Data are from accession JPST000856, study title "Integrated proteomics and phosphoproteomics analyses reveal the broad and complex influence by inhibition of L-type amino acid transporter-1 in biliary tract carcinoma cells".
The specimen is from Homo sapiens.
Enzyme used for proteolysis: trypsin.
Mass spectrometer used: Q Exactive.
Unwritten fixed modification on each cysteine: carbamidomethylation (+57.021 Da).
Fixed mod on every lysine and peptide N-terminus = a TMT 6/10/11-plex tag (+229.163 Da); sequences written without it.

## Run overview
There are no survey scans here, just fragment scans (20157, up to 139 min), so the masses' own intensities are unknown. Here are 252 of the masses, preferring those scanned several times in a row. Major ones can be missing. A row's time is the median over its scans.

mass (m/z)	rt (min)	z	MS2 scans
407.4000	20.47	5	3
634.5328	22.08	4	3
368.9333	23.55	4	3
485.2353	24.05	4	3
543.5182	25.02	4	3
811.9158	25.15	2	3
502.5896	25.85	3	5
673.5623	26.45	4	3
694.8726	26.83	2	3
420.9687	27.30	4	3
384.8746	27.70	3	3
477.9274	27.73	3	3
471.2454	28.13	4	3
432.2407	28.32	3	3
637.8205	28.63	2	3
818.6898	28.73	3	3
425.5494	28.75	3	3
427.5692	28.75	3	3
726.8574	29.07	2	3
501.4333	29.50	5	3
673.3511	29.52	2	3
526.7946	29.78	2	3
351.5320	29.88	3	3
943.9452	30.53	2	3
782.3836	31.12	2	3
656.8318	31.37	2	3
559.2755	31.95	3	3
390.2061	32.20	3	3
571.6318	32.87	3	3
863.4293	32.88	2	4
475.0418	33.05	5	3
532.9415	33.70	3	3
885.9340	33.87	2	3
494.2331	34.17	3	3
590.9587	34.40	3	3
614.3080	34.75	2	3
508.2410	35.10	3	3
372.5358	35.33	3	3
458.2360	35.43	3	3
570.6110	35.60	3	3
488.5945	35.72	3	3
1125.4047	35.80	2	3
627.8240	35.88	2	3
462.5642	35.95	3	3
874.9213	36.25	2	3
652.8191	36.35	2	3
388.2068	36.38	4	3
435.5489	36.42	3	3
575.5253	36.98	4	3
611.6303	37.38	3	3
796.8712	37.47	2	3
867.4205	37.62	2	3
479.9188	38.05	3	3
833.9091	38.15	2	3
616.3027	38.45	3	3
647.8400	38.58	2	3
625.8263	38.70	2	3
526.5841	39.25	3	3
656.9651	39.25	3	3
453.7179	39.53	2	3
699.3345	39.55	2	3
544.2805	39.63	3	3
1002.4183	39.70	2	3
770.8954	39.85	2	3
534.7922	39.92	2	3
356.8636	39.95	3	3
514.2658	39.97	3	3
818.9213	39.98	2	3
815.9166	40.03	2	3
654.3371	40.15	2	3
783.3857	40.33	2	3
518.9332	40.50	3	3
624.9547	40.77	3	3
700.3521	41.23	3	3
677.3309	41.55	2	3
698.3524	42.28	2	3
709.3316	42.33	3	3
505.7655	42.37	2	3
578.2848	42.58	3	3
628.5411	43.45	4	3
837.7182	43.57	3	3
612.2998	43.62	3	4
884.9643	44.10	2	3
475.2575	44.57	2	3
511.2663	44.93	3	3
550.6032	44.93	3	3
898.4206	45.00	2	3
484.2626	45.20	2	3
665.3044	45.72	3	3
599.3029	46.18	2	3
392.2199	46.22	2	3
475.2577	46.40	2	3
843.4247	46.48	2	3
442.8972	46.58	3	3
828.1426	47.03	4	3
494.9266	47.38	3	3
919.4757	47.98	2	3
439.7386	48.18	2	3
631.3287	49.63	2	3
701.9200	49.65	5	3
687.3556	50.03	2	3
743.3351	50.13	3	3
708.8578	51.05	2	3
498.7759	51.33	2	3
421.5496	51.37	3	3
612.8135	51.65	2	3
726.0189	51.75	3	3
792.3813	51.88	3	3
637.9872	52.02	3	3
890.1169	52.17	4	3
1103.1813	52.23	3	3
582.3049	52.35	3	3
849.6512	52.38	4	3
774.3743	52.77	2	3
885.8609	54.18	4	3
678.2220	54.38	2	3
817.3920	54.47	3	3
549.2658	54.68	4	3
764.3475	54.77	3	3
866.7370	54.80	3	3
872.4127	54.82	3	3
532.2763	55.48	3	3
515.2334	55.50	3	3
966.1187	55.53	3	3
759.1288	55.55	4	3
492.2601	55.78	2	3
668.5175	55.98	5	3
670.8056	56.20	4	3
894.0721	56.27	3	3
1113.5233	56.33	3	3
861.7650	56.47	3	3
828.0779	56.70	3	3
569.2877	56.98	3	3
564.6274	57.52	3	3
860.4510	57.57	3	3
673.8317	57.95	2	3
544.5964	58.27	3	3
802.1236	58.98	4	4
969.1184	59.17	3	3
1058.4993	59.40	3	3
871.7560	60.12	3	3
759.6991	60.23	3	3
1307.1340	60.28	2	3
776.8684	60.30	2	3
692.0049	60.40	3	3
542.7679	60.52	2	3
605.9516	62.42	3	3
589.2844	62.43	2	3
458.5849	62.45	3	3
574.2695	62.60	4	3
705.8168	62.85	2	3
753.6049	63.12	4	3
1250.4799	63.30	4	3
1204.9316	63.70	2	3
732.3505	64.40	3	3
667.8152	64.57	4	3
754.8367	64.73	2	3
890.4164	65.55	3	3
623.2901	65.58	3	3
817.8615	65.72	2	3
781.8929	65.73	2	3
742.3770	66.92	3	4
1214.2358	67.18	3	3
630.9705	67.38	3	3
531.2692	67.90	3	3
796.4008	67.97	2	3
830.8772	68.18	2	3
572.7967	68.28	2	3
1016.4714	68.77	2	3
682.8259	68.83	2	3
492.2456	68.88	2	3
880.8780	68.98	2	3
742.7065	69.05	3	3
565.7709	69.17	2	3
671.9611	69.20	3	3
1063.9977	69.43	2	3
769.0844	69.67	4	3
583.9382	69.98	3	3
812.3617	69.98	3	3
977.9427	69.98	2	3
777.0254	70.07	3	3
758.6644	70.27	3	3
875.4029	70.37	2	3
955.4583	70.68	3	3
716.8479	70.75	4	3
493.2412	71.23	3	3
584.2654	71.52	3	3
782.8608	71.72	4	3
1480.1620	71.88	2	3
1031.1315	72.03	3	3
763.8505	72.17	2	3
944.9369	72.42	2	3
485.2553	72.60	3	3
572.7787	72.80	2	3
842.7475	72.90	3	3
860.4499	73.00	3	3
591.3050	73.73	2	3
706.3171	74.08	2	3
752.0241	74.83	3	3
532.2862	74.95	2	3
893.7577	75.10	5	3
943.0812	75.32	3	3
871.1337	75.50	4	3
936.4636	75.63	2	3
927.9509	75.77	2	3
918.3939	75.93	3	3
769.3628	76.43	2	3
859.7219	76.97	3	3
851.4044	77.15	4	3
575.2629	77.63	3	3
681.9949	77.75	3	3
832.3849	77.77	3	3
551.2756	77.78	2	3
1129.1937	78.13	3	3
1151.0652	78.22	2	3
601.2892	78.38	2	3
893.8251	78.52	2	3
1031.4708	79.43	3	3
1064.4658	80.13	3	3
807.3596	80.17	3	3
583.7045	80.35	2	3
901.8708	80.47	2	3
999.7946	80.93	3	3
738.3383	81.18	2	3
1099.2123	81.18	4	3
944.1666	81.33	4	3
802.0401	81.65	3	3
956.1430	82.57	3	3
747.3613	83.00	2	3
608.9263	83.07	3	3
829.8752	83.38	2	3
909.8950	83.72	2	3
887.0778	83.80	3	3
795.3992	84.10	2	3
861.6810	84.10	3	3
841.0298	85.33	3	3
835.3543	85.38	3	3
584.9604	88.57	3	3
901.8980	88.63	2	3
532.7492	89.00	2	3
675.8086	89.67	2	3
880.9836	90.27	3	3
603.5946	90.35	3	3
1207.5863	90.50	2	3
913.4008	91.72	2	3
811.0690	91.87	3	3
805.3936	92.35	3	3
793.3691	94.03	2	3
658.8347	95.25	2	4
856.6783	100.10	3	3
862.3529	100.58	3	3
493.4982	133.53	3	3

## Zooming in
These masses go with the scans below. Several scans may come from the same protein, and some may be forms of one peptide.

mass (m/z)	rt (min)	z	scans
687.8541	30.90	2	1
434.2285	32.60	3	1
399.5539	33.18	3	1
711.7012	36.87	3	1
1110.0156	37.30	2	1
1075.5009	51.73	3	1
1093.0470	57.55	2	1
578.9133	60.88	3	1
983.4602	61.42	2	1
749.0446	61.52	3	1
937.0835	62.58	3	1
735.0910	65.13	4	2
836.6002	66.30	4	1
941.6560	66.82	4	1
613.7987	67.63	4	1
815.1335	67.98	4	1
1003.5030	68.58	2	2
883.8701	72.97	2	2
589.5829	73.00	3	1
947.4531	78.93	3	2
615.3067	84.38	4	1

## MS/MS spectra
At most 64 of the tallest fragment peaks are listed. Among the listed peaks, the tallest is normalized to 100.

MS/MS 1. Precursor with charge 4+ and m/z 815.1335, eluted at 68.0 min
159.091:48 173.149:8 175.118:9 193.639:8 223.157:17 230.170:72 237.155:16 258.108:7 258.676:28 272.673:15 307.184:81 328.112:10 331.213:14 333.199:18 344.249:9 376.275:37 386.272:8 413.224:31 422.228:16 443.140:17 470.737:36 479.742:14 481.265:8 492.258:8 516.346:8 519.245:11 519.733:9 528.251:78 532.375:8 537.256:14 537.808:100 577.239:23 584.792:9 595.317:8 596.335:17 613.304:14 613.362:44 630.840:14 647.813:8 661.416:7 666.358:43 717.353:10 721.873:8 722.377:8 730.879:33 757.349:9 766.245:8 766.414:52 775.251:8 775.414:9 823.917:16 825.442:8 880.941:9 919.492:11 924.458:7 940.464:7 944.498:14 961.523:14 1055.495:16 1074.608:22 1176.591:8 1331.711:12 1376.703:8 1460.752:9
Fragment annotation: 376.275 y1 | 532.375 y2 | 661.416 y3 | 331.213 y3(2+) | 961.523 y6 | 481.265 y6(2+) | 1074.608 y7 | 537.808 y7(2+) | 595.317 y8(2+) | 630.840 y9(2+) | 1331.711 y10 | 666.358 y10(2+) | 1460.752 y11 | 730.879 y11(2+) | 823.917 y12(2+) | 880.941 y13(2+) | 924.458 y14(2+) | 386.272 b1 | 193.639 b1(2+) | 237.155 b2(2+) | 272.673 b3(2+) | 577.239 b8(2+) | 944.498 y6-17 | 721.873 y11-18(2+) | 613.362 b4-98 | 307.184 b4-98(2+) | 825.442 b6-98 | 413.224 b6-98(2+) | 940.464 b7-98 | 470.737 b7-98(2+) | 1055.495 b8-98 | 528.251 b8-98(2+) | 584.792 b9-98(2+) | 613.304 b10-98(2+) | 757.349 b13-98(2+) | 516.346 a3 | 258.108 internal AAD | 328.112 internal PDD | 443.140 internal PDDD | 159.091 imm(W) | 230.170 whole tag | 722.377 y11-18(2+)+i
Match: RSAS[Phospho]PDDDLGSSNWEAADLGNEERK
Est. probability: 99%
Source protein: Small acidic protein (SMAP, O00193)

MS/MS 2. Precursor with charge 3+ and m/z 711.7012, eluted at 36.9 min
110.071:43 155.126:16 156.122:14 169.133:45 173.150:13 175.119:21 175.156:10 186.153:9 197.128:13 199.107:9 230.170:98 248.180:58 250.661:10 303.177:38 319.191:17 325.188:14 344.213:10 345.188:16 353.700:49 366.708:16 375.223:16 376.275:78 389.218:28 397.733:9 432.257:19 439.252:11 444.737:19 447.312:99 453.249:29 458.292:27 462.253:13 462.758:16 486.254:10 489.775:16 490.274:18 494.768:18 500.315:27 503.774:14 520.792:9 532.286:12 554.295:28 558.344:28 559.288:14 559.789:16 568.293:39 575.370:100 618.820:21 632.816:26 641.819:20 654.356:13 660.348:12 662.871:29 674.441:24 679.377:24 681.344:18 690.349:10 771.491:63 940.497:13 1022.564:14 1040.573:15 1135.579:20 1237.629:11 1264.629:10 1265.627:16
Fragment annotation: 376.275 y1 | 447.312 y2 | 575.370 y3 | 674.441 y4 | 771.491 y5 | 344.213 b1 | 500.315 b2 | 250.661 b2(2+) | 319.191 b3(2+) | 558.344 y3-17 | 353.700 b4-98(2+) | 389.218 b5-98(2+) | 453.249 b6-98(2+) | 503.774 b7-98(2+) | 1135.579 b8-98 | 568.293 b8-98(2+) | 1264.629 b9-98 | 632.816 b9-98(2+) | 681.344 b10-98(2+) | 169.133 internal PV-28 | 197.128 internal PV | 325.188 internal PVQ | 110.071 imm(H) | 230.170 whole tag
Match: NRHS[Phospho]AQTEEPVQAK
Est. probability: 99%
Source protein: Pericentriolar material 1 protein (PCM1, Q15154)

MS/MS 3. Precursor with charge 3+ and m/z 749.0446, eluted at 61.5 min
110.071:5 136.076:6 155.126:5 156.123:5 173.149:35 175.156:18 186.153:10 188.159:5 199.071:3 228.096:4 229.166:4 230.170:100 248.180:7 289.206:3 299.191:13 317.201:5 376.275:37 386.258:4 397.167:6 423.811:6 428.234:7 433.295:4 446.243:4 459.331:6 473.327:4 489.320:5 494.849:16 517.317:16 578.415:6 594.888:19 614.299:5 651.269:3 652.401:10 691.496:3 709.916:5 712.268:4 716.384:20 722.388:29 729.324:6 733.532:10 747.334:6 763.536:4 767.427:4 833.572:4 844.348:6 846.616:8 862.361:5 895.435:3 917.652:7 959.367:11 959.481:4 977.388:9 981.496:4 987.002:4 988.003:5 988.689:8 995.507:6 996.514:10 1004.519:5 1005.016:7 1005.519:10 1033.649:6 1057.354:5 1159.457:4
Fragment annotation: 376.275 y1 | 733.532 y2 | 846.616 y3 | 423.811 y3(2+) | 917.652 y4 | 459.331 y4(2+) | 988.689 y5 | 494.849 y5(2+) | 594.888 y7(2+) | 652.401 y8(2+) | 709.916 y9(2+) | 767.427 y10(2+) | 397.167 b1 | 712.268 b4 | 1057.354 b7 | 428.234 b2-98 | 614.299 b4-98 | 729.324 b5-98 | 844.348 b6-98 | 1159.457 b9-98 | 716.384 precursor-98(3+) | 230.170 whole tag
Match: S[Phospho]EGEDDDAEAALKK
Est. probability: 99%
Source protein: THUMP domain-containing protein 1 (THUMPD1, Q9NXG2)

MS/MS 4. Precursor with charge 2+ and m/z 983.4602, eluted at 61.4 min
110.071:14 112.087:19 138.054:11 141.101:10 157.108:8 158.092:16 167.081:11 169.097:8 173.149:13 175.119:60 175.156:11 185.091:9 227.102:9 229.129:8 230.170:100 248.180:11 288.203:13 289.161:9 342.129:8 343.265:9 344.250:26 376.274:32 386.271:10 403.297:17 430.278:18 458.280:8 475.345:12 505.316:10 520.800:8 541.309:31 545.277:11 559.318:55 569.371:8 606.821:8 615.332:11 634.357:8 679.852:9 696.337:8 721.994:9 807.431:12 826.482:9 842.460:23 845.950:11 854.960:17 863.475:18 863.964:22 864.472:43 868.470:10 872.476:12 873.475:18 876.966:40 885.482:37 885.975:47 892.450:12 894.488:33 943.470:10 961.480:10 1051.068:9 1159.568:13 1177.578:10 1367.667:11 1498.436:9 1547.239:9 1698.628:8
Fragment annotation: 175.119 y1 | 430.278 y4 | 559.318 y5 | 892.450 y8 | 386.271 b1 | 157.108 y1-18 | 158.092 y1-17 | 229.129 y2-17 | 541.309 y5-18 | 961.480 y9-98 | 1159.568 y11-98 | 112.087 imm(R-17) | 230.170 whole tag
Match: RS[Phospho]RPTS[Phospho]FADELAAR
Est. probability: 80%
Close rivals: RS[Phospho]RPT[Phospho]SFADELAAR, probability 10%
Localization is not certain.
Source protein: WASH complex subunit 2A (WASHC2A, Q641Q2) (or a close relative)

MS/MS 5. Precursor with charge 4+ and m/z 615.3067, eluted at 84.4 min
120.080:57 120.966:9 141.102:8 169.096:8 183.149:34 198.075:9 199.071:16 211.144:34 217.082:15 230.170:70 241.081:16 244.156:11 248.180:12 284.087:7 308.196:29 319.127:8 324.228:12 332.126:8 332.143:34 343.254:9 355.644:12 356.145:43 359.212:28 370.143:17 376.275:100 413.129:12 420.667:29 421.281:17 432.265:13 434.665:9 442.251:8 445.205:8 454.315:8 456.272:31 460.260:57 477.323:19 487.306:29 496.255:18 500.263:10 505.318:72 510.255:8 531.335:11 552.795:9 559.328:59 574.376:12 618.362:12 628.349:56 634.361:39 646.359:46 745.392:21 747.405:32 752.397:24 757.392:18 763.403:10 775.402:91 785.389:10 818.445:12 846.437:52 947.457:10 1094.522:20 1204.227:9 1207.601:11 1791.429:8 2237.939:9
Fragment annotation: 376.275 y1 | 505.318 y2 | 634.361 y3 | 763.403 y4 | 359.212 b1 | 460.260 b2 | 559.328 b3 | 646.359 b4 | 775.402 b5 | 846.437 b6 | 487.306 y2-18 | 244.156 y2-18(2+) | 745.392 y4-18 | 947.457 y6-98 | 1094.522 y7-98 | 1207.601 y8-98 | 442.251 b2-18 | 628.349 b4-18 | 757.392 b5-18 | 432.265 a2 | 531.335 a3 | 618.362 a4 | 747.405 a5 | 818.445 a6 | 141.102 internal AP-28 | 169.096 internal AP | 183.149 internal PL-28 | 199.071 internal SE-18 | 211.144 internal PL | 217.082 internal SE | 308.196 internal PPL | 324.228 internal PLL | 421.281 internal PPLL | 120.080 imm(F) | 230.170 whole tag
Match: ETVSEAPPLLFS[Phospho]DEEEK
Est. probability: 99%
Source protein: WASH complex subunit 2A (WASHC2A, Q641Q2) (or a close relative)

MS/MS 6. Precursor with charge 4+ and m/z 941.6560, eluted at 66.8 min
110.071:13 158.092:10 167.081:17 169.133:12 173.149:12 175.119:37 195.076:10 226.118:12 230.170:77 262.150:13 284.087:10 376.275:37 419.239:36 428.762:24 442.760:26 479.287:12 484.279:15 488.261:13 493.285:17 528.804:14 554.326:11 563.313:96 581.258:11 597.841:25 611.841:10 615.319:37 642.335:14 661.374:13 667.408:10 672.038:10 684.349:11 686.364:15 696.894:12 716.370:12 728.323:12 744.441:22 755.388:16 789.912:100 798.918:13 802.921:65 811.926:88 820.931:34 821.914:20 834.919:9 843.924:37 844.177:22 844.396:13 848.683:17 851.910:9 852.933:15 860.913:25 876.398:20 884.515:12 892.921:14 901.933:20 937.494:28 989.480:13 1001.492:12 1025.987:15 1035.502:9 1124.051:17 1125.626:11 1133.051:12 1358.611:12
Fragment annotation: 175.119 y1 | 262.150 y2 | 615.319 y5 | 716.370 y6 | 876.398 y7 | 989.480 y8 | 884.515 b6 | 442.760 b6(2+) | 493.285 b7(2+) | 528.804 b8(2+) | 158.092 y1-17 | 1358.611 y12-98 | 554.326 b3-17 | 667.408 b4-17 | 484.279 b7-18(2+) | 1125.626 b9-98 | 563.313 b9-98(2+) | 611.841 b10-98(2+) | 661.374 b11-98(2+) | 696.894 b12-98(2+) | 230.170 whole tag
Match: RQGLAETAS[Phospho]PVAVS[Phospho]LRS[Phospho]DGS[Phospho]ENLCTPQQSR
Est. probability: 85%
Source protein: Pericentriolar material 1 protein (PCM1, Q15154)

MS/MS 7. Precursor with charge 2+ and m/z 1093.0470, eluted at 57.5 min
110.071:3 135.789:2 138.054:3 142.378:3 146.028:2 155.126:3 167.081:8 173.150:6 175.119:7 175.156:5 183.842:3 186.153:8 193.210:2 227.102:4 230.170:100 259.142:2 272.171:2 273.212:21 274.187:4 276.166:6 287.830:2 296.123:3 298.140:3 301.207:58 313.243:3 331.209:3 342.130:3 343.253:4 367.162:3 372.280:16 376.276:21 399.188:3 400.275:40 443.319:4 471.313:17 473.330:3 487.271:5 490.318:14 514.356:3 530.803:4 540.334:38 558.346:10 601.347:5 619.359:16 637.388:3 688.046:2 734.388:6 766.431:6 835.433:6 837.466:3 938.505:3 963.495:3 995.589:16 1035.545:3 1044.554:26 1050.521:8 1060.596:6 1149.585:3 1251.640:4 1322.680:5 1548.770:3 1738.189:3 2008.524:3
Fragment annotation: 376.276 y1 | 490.318 y2 | 619.359 y3 | 734.388 y4 | 835.433 y5 | 963.495 y6 | 1050.521 y7 | 1149.585 y8 | 301.207 b1 | 400.275 b2 | 471.313 b3 | 601.347 y3-18 | 540.334 b4-98 | 637.388 b5-98 | 766.431 b6-98 | 837.466 b7-98 | 938.505 b8-98 | 273.212 a1 | 372.280 a2 | 443.319 a3 | 227.102 internal PE | 298.140 internal PEA | 399.188 internal PEAT | 230.170 whole tag
Match: AVAS[Phospho]PEATVSQTDENK
Est. probability: 95%
Source protein: WASH complex subunit 2A (WASHC2A, Q641Q2) (or a close relative)

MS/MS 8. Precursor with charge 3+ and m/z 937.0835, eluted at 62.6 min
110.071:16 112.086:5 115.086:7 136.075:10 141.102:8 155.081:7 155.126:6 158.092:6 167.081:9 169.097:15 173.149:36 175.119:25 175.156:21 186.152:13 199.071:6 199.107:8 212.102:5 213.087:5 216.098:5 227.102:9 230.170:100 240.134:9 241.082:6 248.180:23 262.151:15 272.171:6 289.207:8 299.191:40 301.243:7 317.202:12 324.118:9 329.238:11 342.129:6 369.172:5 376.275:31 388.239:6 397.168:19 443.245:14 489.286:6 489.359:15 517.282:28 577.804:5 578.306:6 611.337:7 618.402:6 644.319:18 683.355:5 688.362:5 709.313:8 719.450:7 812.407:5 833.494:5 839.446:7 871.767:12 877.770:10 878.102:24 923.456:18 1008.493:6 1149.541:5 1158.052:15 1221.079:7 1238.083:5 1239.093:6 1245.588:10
Fragment annotation: 376.275 y1 | 489.359 y2 | 618.402 y3 | 719.450 y4 | 833.494 y5 | 1008.493 y15(2+) | 397.168 b1 | 369.172 a1 | 112.086 imm(R-17) | 136.075 imm(Y) | 230.170 whole tag
Match: S[Phospho]PGY[Phospho]ESESSRYESQNTELK
Est. probability: 30%
Close rivals: S[Phospho]PGYES[Phospho]ESSRYESQNTELK, probability 20%; S[Phospho]PGYESESSRYES[Phospho]QNTELK, probability 10%; S[Phospho]PGYESES[Phospho]SRYESQNTELK, probability 10%
Localization is not certain.
Source protein: Zinc finger protein 768 (ZNF768, Q9H5H4), if the peptide is right

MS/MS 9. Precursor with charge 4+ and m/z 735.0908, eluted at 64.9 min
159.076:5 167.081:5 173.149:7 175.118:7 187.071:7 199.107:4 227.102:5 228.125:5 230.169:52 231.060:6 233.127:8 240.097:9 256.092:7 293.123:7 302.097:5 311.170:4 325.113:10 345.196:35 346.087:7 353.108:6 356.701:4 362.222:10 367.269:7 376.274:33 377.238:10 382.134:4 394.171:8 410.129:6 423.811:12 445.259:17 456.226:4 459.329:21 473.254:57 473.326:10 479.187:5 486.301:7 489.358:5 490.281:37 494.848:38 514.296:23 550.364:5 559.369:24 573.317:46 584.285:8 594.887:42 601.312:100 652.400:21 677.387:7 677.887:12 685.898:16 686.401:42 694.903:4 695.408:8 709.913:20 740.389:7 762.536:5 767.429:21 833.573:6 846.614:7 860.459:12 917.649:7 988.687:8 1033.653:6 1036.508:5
Relative to scan 3, this peptide measures about 692.22 Da heavier. The peaks in common include scan 3's y4, y4(2+), y5, y5(2+), y7(2+), y8(2+), y9(2+) and y10(2+).
Fragment annotation: 376.274 y1 | 367.269 y2(2+) | 846.614 y3 | 423.811 y3(2+) | 917.649 y4 | 459.329 y4(2+) | 988.687 y5 | 494.848 y5(2+) | 559.369 y6(2+) | 594.887 y7(2+) | 652.400 y8(2+) | 709.913 y9(2+) | 767.429 y10(2+) | 860.459 y12(2+) | 345.196 b1 | 473.254 b2 | 601.312 b3 | 550.364 y6-18(2+) | 456.226 b2-17 | 584.285 b3-17 | 445.259 a2 | 573.317 a3 | 159.076 internal EG-28 | 187.071 internal EG | 231.060 internal DD | 302.097 internal GED | 346.087 internal DDD | 230.169 whole tag
Match: DQQPS[Phospho]GS[Phospho]EGEDDDAEAALKK
Est. probability: 99%
Source protein: THUMP domain-containing protein 1 (THUMPD1, Q9NXG2)

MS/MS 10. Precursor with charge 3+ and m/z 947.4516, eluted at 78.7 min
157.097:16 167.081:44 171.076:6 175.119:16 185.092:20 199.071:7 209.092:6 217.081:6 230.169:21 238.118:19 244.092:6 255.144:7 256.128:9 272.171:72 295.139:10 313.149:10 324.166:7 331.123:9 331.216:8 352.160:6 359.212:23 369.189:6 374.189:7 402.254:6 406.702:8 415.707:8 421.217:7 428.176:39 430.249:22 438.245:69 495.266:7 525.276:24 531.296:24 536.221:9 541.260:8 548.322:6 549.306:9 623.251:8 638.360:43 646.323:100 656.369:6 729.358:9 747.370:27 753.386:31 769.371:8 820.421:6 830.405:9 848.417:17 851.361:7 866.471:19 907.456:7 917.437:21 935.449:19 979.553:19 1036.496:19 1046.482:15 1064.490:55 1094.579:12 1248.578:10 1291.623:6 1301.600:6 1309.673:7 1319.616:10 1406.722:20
Fragment annotation: no assignments
Match: not identified

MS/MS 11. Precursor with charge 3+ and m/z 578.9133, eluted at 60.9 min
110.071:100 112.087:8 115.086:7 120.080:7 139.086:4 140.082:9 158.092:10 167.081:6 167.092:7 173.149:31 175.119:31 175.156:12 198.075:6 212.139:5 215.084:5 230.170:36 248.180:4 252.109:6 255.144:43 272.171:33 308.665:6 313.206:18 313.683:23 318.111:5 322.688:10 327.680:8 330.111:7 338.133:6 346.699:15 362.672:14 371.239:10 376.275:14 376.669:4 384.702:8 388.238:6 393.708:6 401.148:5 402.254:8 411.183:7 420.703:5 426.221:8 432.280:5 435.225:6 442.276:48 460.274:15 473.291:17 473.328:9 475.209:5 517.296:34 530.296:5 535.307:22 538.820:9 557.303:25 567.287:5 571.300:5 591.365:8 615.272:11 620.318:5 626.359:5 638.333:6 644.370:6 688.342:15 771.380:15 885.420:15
Fragment annotation: 175.119 y1 | 272.171 y2 | 371.239 y3 | 442.276 y4 | 557.303 y5 | 688.342 y6 | 411.183 b1 | 615.272 b3 | 376.669 b4(2+) | 158.092 y1-17 | 255.144 y2-17 | 771.380 y7-98 | 885.420 y8-98 | 460.274 b2-98 | 517.296 b3-98 | 327.680 b4-98(2+) | 384.702 b5-98(2+) | 475.209 b6-98(2+) | 252.109 internal HN | 318.111 internal MDA | 110.071 imm(H) | 112.087 imm(R-17) | 120.080 imm(F) | 230.170 whole tag
Match: T[Phospho]FGHNT[Phospho]MDAVPR
Est. probability: 99%
Source protein: Solute carrier family 12 member 2 (SLC12A2, P55011)

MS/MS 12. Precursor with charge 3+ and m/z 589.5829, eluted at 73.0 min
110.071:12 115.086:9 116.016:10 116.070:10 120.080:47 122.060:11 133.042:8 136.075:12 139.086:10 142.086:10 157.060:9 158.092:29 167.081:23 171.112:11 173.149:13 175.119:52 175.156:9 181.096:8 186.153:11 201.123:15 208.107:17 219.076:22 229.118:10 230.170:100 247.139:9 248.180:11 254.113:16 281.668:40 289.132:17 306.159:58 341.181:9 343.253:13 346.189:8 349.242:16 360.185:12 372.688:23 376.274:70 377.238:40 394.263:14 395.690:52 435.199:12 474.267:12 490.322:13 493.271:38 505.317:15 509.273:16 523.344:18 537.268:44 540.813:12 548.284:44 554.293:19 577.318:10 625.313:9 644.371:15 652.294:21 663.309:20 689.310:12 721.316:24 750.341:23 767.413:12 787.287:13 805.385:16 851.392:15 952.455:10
Fragment annotation: 175.119 y1 | 306.159 y2 | 435.199 y3 | 548.284 y4 | 663.309 y5 | 750.341 y6 | 851.392 y7 | 377.238 b1 | 537.268 b2 | 652.294 b3 | 158.092 y1-17 | 289.132 y2-17 | 721.316 b4-98 | 349.242 a1 | 509.273 a2 | 120.080 imm(F) | 133.042 imm(C(cam)) | 230.170 whole tag
Match: FCDS[Phospho]PTSDLEMR
Est. probability: 99%
Source protein: Zinc finger protein 609 (ZNF609, O15014)

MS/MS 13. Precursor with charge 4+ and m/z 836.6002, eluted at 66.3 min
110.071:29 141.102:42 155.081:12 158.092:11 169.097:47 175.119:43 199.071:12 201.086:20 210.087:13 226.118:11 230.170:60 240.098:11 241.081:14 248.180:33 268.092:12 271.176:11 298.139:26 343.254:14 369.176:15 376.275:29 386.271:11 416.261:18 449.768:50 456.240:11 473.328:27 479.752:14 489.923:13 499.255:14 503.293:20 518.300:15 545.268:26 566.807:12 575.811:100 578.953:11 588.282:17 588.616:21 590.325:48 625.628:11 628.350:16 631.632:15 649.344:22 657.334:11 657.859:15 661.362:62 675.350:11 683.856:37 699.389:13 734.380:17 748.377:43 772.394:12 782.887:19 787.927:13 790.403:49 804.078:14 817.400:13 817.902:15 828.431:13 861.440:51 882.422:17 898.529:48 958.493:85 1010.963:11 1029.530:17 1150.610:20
Fragment annotation: 175.119 y1 | 416.261 y4 | 503.293 y5 | 590.325 y6 | 661.362 y7 | 790.403 y8 | 861.440 y9 | 958.493 y10 | 479.752 y10(2+) | 1029.530 y11 | 386.271 b1 | 898.529 b6 | 449.768 b6(2+) | 518.300 b7(2+) | 1150.610 b8 | 575.811 b8(2+) | 649.344 b9(2+) | 158.092 y1-17 | 271.176 y2-17 | 772.394 y8-18 | 566.807 b8-18(2+) | 683.856 b10-98(2+) | 748.377 b11-98(2+) | 141.102 internal AP-28 | 169.097 internal AP | 201.086 internal EA | 298.139 internal EAP | 369.176 internal EAPA | 110.071 imm(H) | 230.170 whole tag
Match: RVIGQDHDFS[Phospho]ES[Phospho]S[Phospho]EEEAPAEASSGALR
Est. probability: 99%
Source protein: Nuclear autoantigen Sp-100 (SP100, P23497)

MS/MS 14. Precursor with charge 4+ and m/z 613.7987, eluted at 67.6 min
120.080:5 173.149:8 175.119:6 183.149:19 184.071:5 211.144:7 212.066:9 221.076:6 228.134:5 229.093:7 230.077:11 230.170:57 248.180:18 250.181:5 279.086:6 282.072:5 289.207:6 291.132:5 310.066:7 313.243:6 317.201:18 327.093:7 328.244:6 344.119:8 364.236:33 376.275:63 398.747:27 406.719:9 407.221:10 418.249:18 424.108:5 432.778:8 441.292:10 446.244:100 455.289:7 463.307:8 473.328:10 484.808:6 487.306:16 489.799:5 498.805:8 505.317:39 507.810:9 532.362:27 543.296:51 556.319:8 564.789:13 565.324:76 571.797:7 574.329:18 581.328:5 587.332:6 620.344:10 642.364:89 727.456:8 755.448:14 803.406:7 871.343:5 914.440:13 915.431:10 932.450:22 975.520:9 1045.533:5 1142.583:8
Fragment annotation: 376.275 y1 | 505.317 y2 | 620.344 y3 | 317.201 b1 | 446.244 b2 | 543.296 b3 | 642.364 b4 | 755.448 b5 | 487.306 y2-18 | 803.406 y5-98 | 932.450 y6-98 | 1045.533 y7-98 | 1142.583 y8-98 | 571.797 y8-98(2+) | 289.207 a1 | 418.249 a2 | 727.456 a5 | 183.149 internal PL-28 | 211.144 internal PL | 228.134 internal IN | 229.093 internal NN | 230.077 internal ND | 344.119 internal NND | 230.170 whole tag
Match: SEPVINNDNPLES[Phospho]NDEK
Est. probability: 99%
Source protein: Nuclear autoantigen Sp-100 (SP100, P23497)

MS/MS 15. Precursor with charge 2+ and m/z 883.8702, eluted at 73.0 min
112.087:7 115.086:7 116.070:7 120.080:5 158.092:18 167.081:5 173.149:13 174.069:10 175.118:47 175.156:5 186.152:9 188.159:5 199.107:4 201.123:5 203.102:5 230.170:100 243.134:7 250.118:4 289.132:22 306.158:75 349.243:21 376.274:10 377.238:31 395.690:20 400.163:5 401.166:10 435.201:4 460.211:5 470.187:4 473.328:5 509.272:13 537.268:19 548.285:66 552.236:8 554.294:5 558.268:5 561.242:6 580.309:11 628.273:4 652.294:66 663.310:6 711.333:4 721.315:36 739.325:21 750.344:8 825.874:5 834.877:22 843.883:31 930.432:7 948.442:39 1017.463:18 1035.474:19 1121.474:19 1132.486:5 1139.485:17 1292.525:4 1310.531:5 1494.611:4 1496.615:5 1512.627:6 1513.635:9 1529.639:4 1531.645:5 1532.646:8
The same neutral mass as scan 12, in a different charge state and at about the same time. Shared peaks include scan 12's b2, b3, y1, y2, y3, y4, y5 and y6.
Fragment annotation: 175.118 y1 | 306.158 y2 | 435.201 y3 | 548.285 y4 | 663.310 y5 | 750.344 y6 | 948.442 y8 | 377.238 b1 | 537.268 b2 | 652.294 b3 | 158.092 y1-17 | 289.132 y2-17 | 930.432 y8-18 | 1017.463 y9-98 | 1132.486 y10-98 | 1292.525 y11-98 | 721.315 b4-98 | 1121.474 b8-98 | 349.243 a1 | 509.272 a2 | 834.877 precursor-98(2+) | 199.107 internal PT | 243.134 internal LE | 401.166 internal PTSD | 112.087 imm(R-17) | 120.080 imm(F) | 230.170 whole tag
Match: FCDS[Phospho]PTSDLEMR
Est. probability: 90%
Close rivals: FCDSPT[Phospho]SDLEMR, probability 5%
Localization is not certain.
Source protein: Zinc finger protein 609 (ZNF609, O15014)

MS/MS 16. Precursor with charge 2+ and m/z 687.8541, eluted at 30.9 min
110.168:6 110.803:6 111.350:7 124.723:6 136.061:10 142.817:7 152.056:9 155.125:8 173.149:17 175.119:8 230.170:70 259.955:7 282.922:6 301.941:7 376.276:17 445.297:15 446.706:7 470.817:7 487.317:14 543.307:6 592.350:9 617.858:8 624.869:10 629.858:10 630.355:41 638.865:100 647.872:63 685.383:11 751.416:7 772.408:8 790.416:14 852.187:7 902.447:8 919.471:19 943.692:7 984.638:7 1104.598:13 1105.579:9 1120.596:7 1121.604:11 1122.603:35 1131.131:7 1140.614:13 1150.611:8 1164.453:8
Fragment annotation: no assignments
Match: unidentified

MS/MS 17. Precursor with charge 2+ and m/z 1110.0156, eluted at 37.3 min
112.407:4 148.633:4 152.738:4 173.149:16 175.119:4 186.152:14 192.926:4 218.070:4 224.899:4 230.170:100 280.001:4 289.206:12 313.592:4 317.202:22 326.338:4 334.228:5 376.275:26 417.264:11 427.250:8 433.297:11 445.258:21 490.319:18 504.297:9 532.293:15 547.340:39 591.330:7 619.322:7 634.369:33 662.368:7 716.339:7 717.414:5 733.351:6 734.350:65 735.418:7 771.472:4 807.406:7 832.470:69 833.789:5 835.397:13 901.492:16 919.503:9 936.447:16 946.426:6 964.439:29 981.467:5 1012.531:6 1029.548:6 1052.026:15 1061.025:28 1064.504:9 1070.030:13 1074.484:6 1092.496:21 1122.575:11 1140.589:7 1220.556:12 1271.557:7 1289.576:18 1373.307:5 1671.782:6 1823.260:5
Fragment annotation: 376.275 y1 | 433.297 y2 | 490.319 y3 | 547.340 y4 | 634.369 y5 | 735.418 y6 | 832.470 y7 | 317.202 b1 | 445.258 b2 | 532.293 b3 | 619.322 b4 | 734.350 b5 | 835.397 b6 | 964.439 b7 | 1092.496 b8 | 1220.556 b9 | 717.414 y6-18 | 901.492 y8-98 | 1029.548 y9-98 | 427.250 b2-18 | 716.339 b5-18 | 946.426 b7-18 | 1074.484 b8-18 | 1289.576 b10-98 | 289.206 a1 | 417.264 a2 | 504.297 a3 | 591.330 a4 | 807.406 a6 | 936.447 a7 | 1064.504 a8 | 1061.025 precursor-98(2+) | 230.170 whole tag
Match: SQSSDTEQQS[Phospho]PTSGGGK
Est. probability: 99%
Source protein: Eukaryotic translation initiation factor 4B (EIF4B, P23588)

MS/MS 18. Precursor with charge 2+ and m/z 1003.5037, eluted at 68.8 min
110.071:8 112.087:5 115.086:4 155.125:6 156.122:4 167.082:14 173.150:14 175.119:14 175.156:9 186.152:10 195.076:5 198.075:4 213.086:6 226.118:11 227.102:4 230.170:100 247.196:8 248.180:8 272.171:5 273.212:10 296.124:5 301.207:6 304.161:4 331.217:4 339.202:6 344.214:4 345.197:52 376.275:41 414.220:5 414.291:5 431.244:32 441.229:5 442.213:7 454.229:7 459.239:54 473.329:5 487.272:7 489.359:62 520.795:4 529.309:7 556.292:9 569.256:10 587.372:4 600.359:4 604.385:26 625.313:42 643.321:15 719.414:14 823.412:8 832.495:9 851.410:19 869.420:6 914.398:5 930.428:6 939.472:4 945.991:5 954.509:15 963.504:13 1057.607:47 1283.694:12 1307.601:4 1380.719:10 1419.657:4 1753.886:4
Fragment annotation: 376.275 y1 | 489.359 y2 | 604.385 y3 | 719.414 y4 | 832.495 y5 | 1057.607 y7 | 529.309 y7(2+) | 1283.694 y9 | 345.197 b1 | 459.239 b2 | 556.292 b3 | 520.795 y7-17(2+) | 441.229 b2-18 | 442.213 b2-17 | 625.313 b4-98 | 851.410 b6-98 | 1419.657 b11-98 | 431.244 a2 | 954.509 precursor-98(2+) | 226.118 internal PQ | 227.102 internal PE | 339.202 internal PQL | 454.229 internal PQLD | 569.256 internal PQLDD | 230.170 whole tag
Match: DNPS[Phospho]PEPQLDDIK
Est. probability: 90%
Source protein: ELL-associated factor 1 (EAF1, Q96JC9)

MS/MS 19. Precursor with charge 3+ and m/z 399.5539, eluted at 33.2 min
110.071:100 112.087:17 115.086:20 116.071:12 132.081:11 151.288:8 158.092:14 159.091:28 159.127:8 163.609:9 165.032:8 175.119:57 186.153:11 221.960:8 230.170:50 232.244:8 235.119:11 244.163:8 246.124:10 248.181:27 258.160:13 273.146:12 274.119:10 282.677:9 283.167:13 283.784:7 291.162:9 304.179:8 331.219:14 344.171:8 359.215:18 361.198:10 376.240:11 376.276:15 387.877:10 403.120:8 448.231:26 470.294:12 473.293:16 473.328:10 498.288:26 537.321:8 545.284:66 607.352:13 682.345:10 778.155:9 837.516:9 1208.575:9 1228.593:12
Fragment annotation: 175.119 y1 | 361.198 y2 | 448.231 y3 | 545.284 y4 | 273.146 y4(2+) | 682.345 y5 | 359.215 b1 | 258.160 b2(2+) | 158.092 y1-17 | 344.171 y2-17 | 498.288 b2-17 | 331.219 a1 | 235.119 internal HP | 246.124 internal SW-28 | 274.119 internal SW | 110.071 imm(H) | 112.087 imm(R-17) | 159.091 imm(W) | 230.170 whole tag
Match: ERHPSWR
Est. probability: 99%
Source protein: Eukaryotic translation initiation factor 4B (EIF4B, P23588)

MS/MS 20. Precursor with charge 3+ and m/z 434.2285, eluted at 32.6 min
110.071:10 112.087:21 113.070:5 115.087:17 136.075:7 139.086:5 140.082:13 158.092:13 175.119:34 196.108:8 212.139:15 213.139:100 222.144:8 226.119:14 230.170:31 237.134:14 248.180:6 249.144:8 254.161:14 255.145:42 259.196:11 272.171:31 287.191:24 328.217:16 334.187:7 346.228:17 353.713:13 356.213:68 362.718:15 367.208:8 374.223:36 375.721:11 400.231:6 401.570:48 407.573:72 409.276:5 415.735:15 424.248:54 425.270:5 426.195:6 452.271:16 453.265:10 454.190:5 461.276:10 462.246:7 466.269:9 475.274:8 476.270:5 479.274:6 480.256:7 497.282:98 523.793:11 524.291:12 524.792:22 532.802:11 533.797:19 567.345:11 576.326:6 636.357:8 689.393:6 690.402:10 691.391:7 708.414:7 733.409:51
Fragment annotation: 175.119 y1 | 375.721 y6(2+) | 424.248 y7(2+) | 287.191 b1 | 454.190 b2 | 158.092 y1-17 | 636.357 y5-17 | 733.409 y6-17 | 367.208 y6-17(2+) | 415.735 y7-17(2+) | 356.213 b2-98 | 453.265 b3-98 | 259.196 a1 | 426.195 a2 | 401.570 precursor-98(3+) | 479.274 internal PPQR | 576.326 internal PPPQR | 112.087 imm(R-17) | 230.170 whole tag
Match: GS[Phospho]PPPPQRR
Est. probability: 98%
Source protein: Leucine-zipper-like transcriptional regulator 1 (LZTR1, Q8N653)

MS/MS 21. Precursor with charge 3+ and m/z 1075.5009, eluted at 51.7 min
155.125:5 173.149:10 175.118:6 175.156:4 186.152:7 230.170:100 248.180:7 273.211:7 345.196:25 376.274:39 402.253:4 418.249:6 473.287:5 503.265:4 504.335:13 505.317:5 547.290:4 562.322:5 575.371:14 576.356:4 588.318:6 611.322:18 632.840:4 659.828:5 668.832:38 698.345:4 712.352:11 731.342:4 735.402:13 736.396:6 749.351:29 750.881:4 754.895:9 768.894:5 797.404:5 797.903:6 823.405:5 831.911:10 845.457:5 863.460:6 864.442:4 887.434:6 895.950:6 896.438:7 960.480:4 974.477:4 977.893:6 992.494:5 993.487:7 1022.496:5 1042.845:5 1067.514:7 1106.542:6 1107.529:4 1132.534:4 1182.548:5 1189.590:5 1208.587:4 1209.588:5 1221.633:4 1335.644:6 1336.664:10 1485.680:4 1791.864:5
Fragment annotation: 376.274 y1 | 504.335 y2 | 575.371 y3 | 735.402 y4 | 863.460 y5 | 992.494 y6 | 1106.542 y7 | 1335.644 y9 | 345.196 b1 | 547.290 b3 | 749.351 b5 | 1221.633 b7 | 611.322 b7(2+) | 1336.664 b8 | 668.832 b8(2+) | 712.352 b9(2+) | 768.894 b10(2+) | 797.404 b11(2+) | 1189.590 y8-18 | 731.342 b5-18 | 659.828 b8-18(2+) | 831.911 b12-98(2+) | 1791.864 b13-98 | 896.438 b13-98(2+) | 1132.534 b17-98(2+) | 418.249 a2 | 1042.845 precursor-98(3+) | 588.318 internal DKD | 230.170 whole tag | 797.903 b11(2+)+i
Match: DTTSDKDDSLGS[Phospho]Q[Deamidated]QTNEQCAQK
Est. probability: 50%
Close rivals: DTTSDKDDSLGS[Phospho]QQTNEQCAQK as its M+1 isotope, probability 35%
Deamidation and a 13C precursor both add about 1 Da.
Source protein: Nuclear autoantigen Sp-100 (SP100, P23497)

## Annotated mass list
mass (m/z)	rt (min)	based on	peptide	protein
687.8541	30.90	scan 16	not assigned	-
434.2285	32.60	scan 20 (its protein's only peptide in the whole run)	GS[Phospho]PPPPQRR	LZTR1 (rests on one peptide)
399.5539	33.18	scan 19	ERHPSWR	EIF4B
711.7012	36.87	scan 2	NRHS[Phospho]AQTEEPVQAK	PCM1
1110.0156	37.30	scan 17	SQSSDTEQQS[Phospho]PTSGGGK	EIF4B
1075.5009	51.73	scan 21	DTTSDKDDSLGS[Phospho]Q[Deamidated]QTNEQCAQK (uncertain)	SP100
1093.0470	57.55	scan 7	AVAS[Phospho]PEATVSQTDENK	WASHC2A (or a close relative)
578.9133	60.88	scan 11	T[Phospho]FGHNT[Phospho]MDAVPR	SLC12A2
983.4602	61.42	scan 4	RS[Phospho]RPTS[Phospho]FADELAAR (site uncertain)	WASHC2A (or a close relative)
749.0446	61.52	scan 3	S[Phospho]EGEDDDAEAALKK	THUMPD1
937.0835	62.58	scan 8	S[Phospho]PGY[Phospho]ESESSRYESQNTELK (only a guess)	ZNF768, if the peptide is right
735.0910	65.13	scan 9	DQQPS[Phospho]GS[Phospho]EGEDDDAEAALKK	THUMPD1
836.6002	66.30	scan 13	RVIGQDHDFS[Phospho]ES[Phospho]S[Phospho]EEEAPAEASSGALR	SP100
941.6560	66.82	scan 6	RQGLAETAS[Phospho]PVAVS[Phospho]LRS[Phospho]DGS[Phospho]ENLCTPQQSR	PCM1
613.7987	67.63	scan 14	SEPVINNDNPLES[Phospho]NDEK	SP100
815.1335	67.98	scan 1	RSAS[Phospho]PDDDLGSSNWEAADLGNEERK	SMAP
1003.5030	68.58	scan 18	DNPS[Phospho]PEPQLDDIK	EAF1
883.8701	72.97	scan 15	FCDS[Phospho]PTSDLEMR (site uncertain)	ZNF609
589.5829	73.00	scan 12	FCDS[Phospho]PTSDLEMR	ZNF609
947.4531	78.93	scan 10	not assigned	-
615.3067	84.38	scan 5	ETVSEAPPLLFS[Phospho]DEEEK	WASHC2A (or a close relative)

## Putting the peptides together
- Scans 2 and 6: 2 peptides of Pericentriolar material 1 protein (PCM1, Q15154). These scans cover residues 853-882 and 1332-1345 of its 2024 residues.
- Scans 3 and 9: 2 peptides of THUMP domain-containing protein 1 (THUMPD1, Q9NXG2). These scans cover residues 82-101 of its 353 residues.
- Scans 4, 5 and 7: 3 peptides of WASH complex subunit 2A (WASHC2A, Q641Q2). These scans cover residues 283-296, 495-510 and 717-733 of its 1341 residues. Each could also come from a close relative.
- Scans 13, 14 and 21: 3 peptides of Nuclear autoantigen Sp-100 (SP100, P23497). These scans cover residues 220-241, 350-366 and 398-424 of its 879 residues.
- Scans 17 and 19: 2 peptides of Eukaryotic translation initiation factor 4B (EIF4B, P23588). These scans cover residues 402-408 and 495-511 of its 611 residues.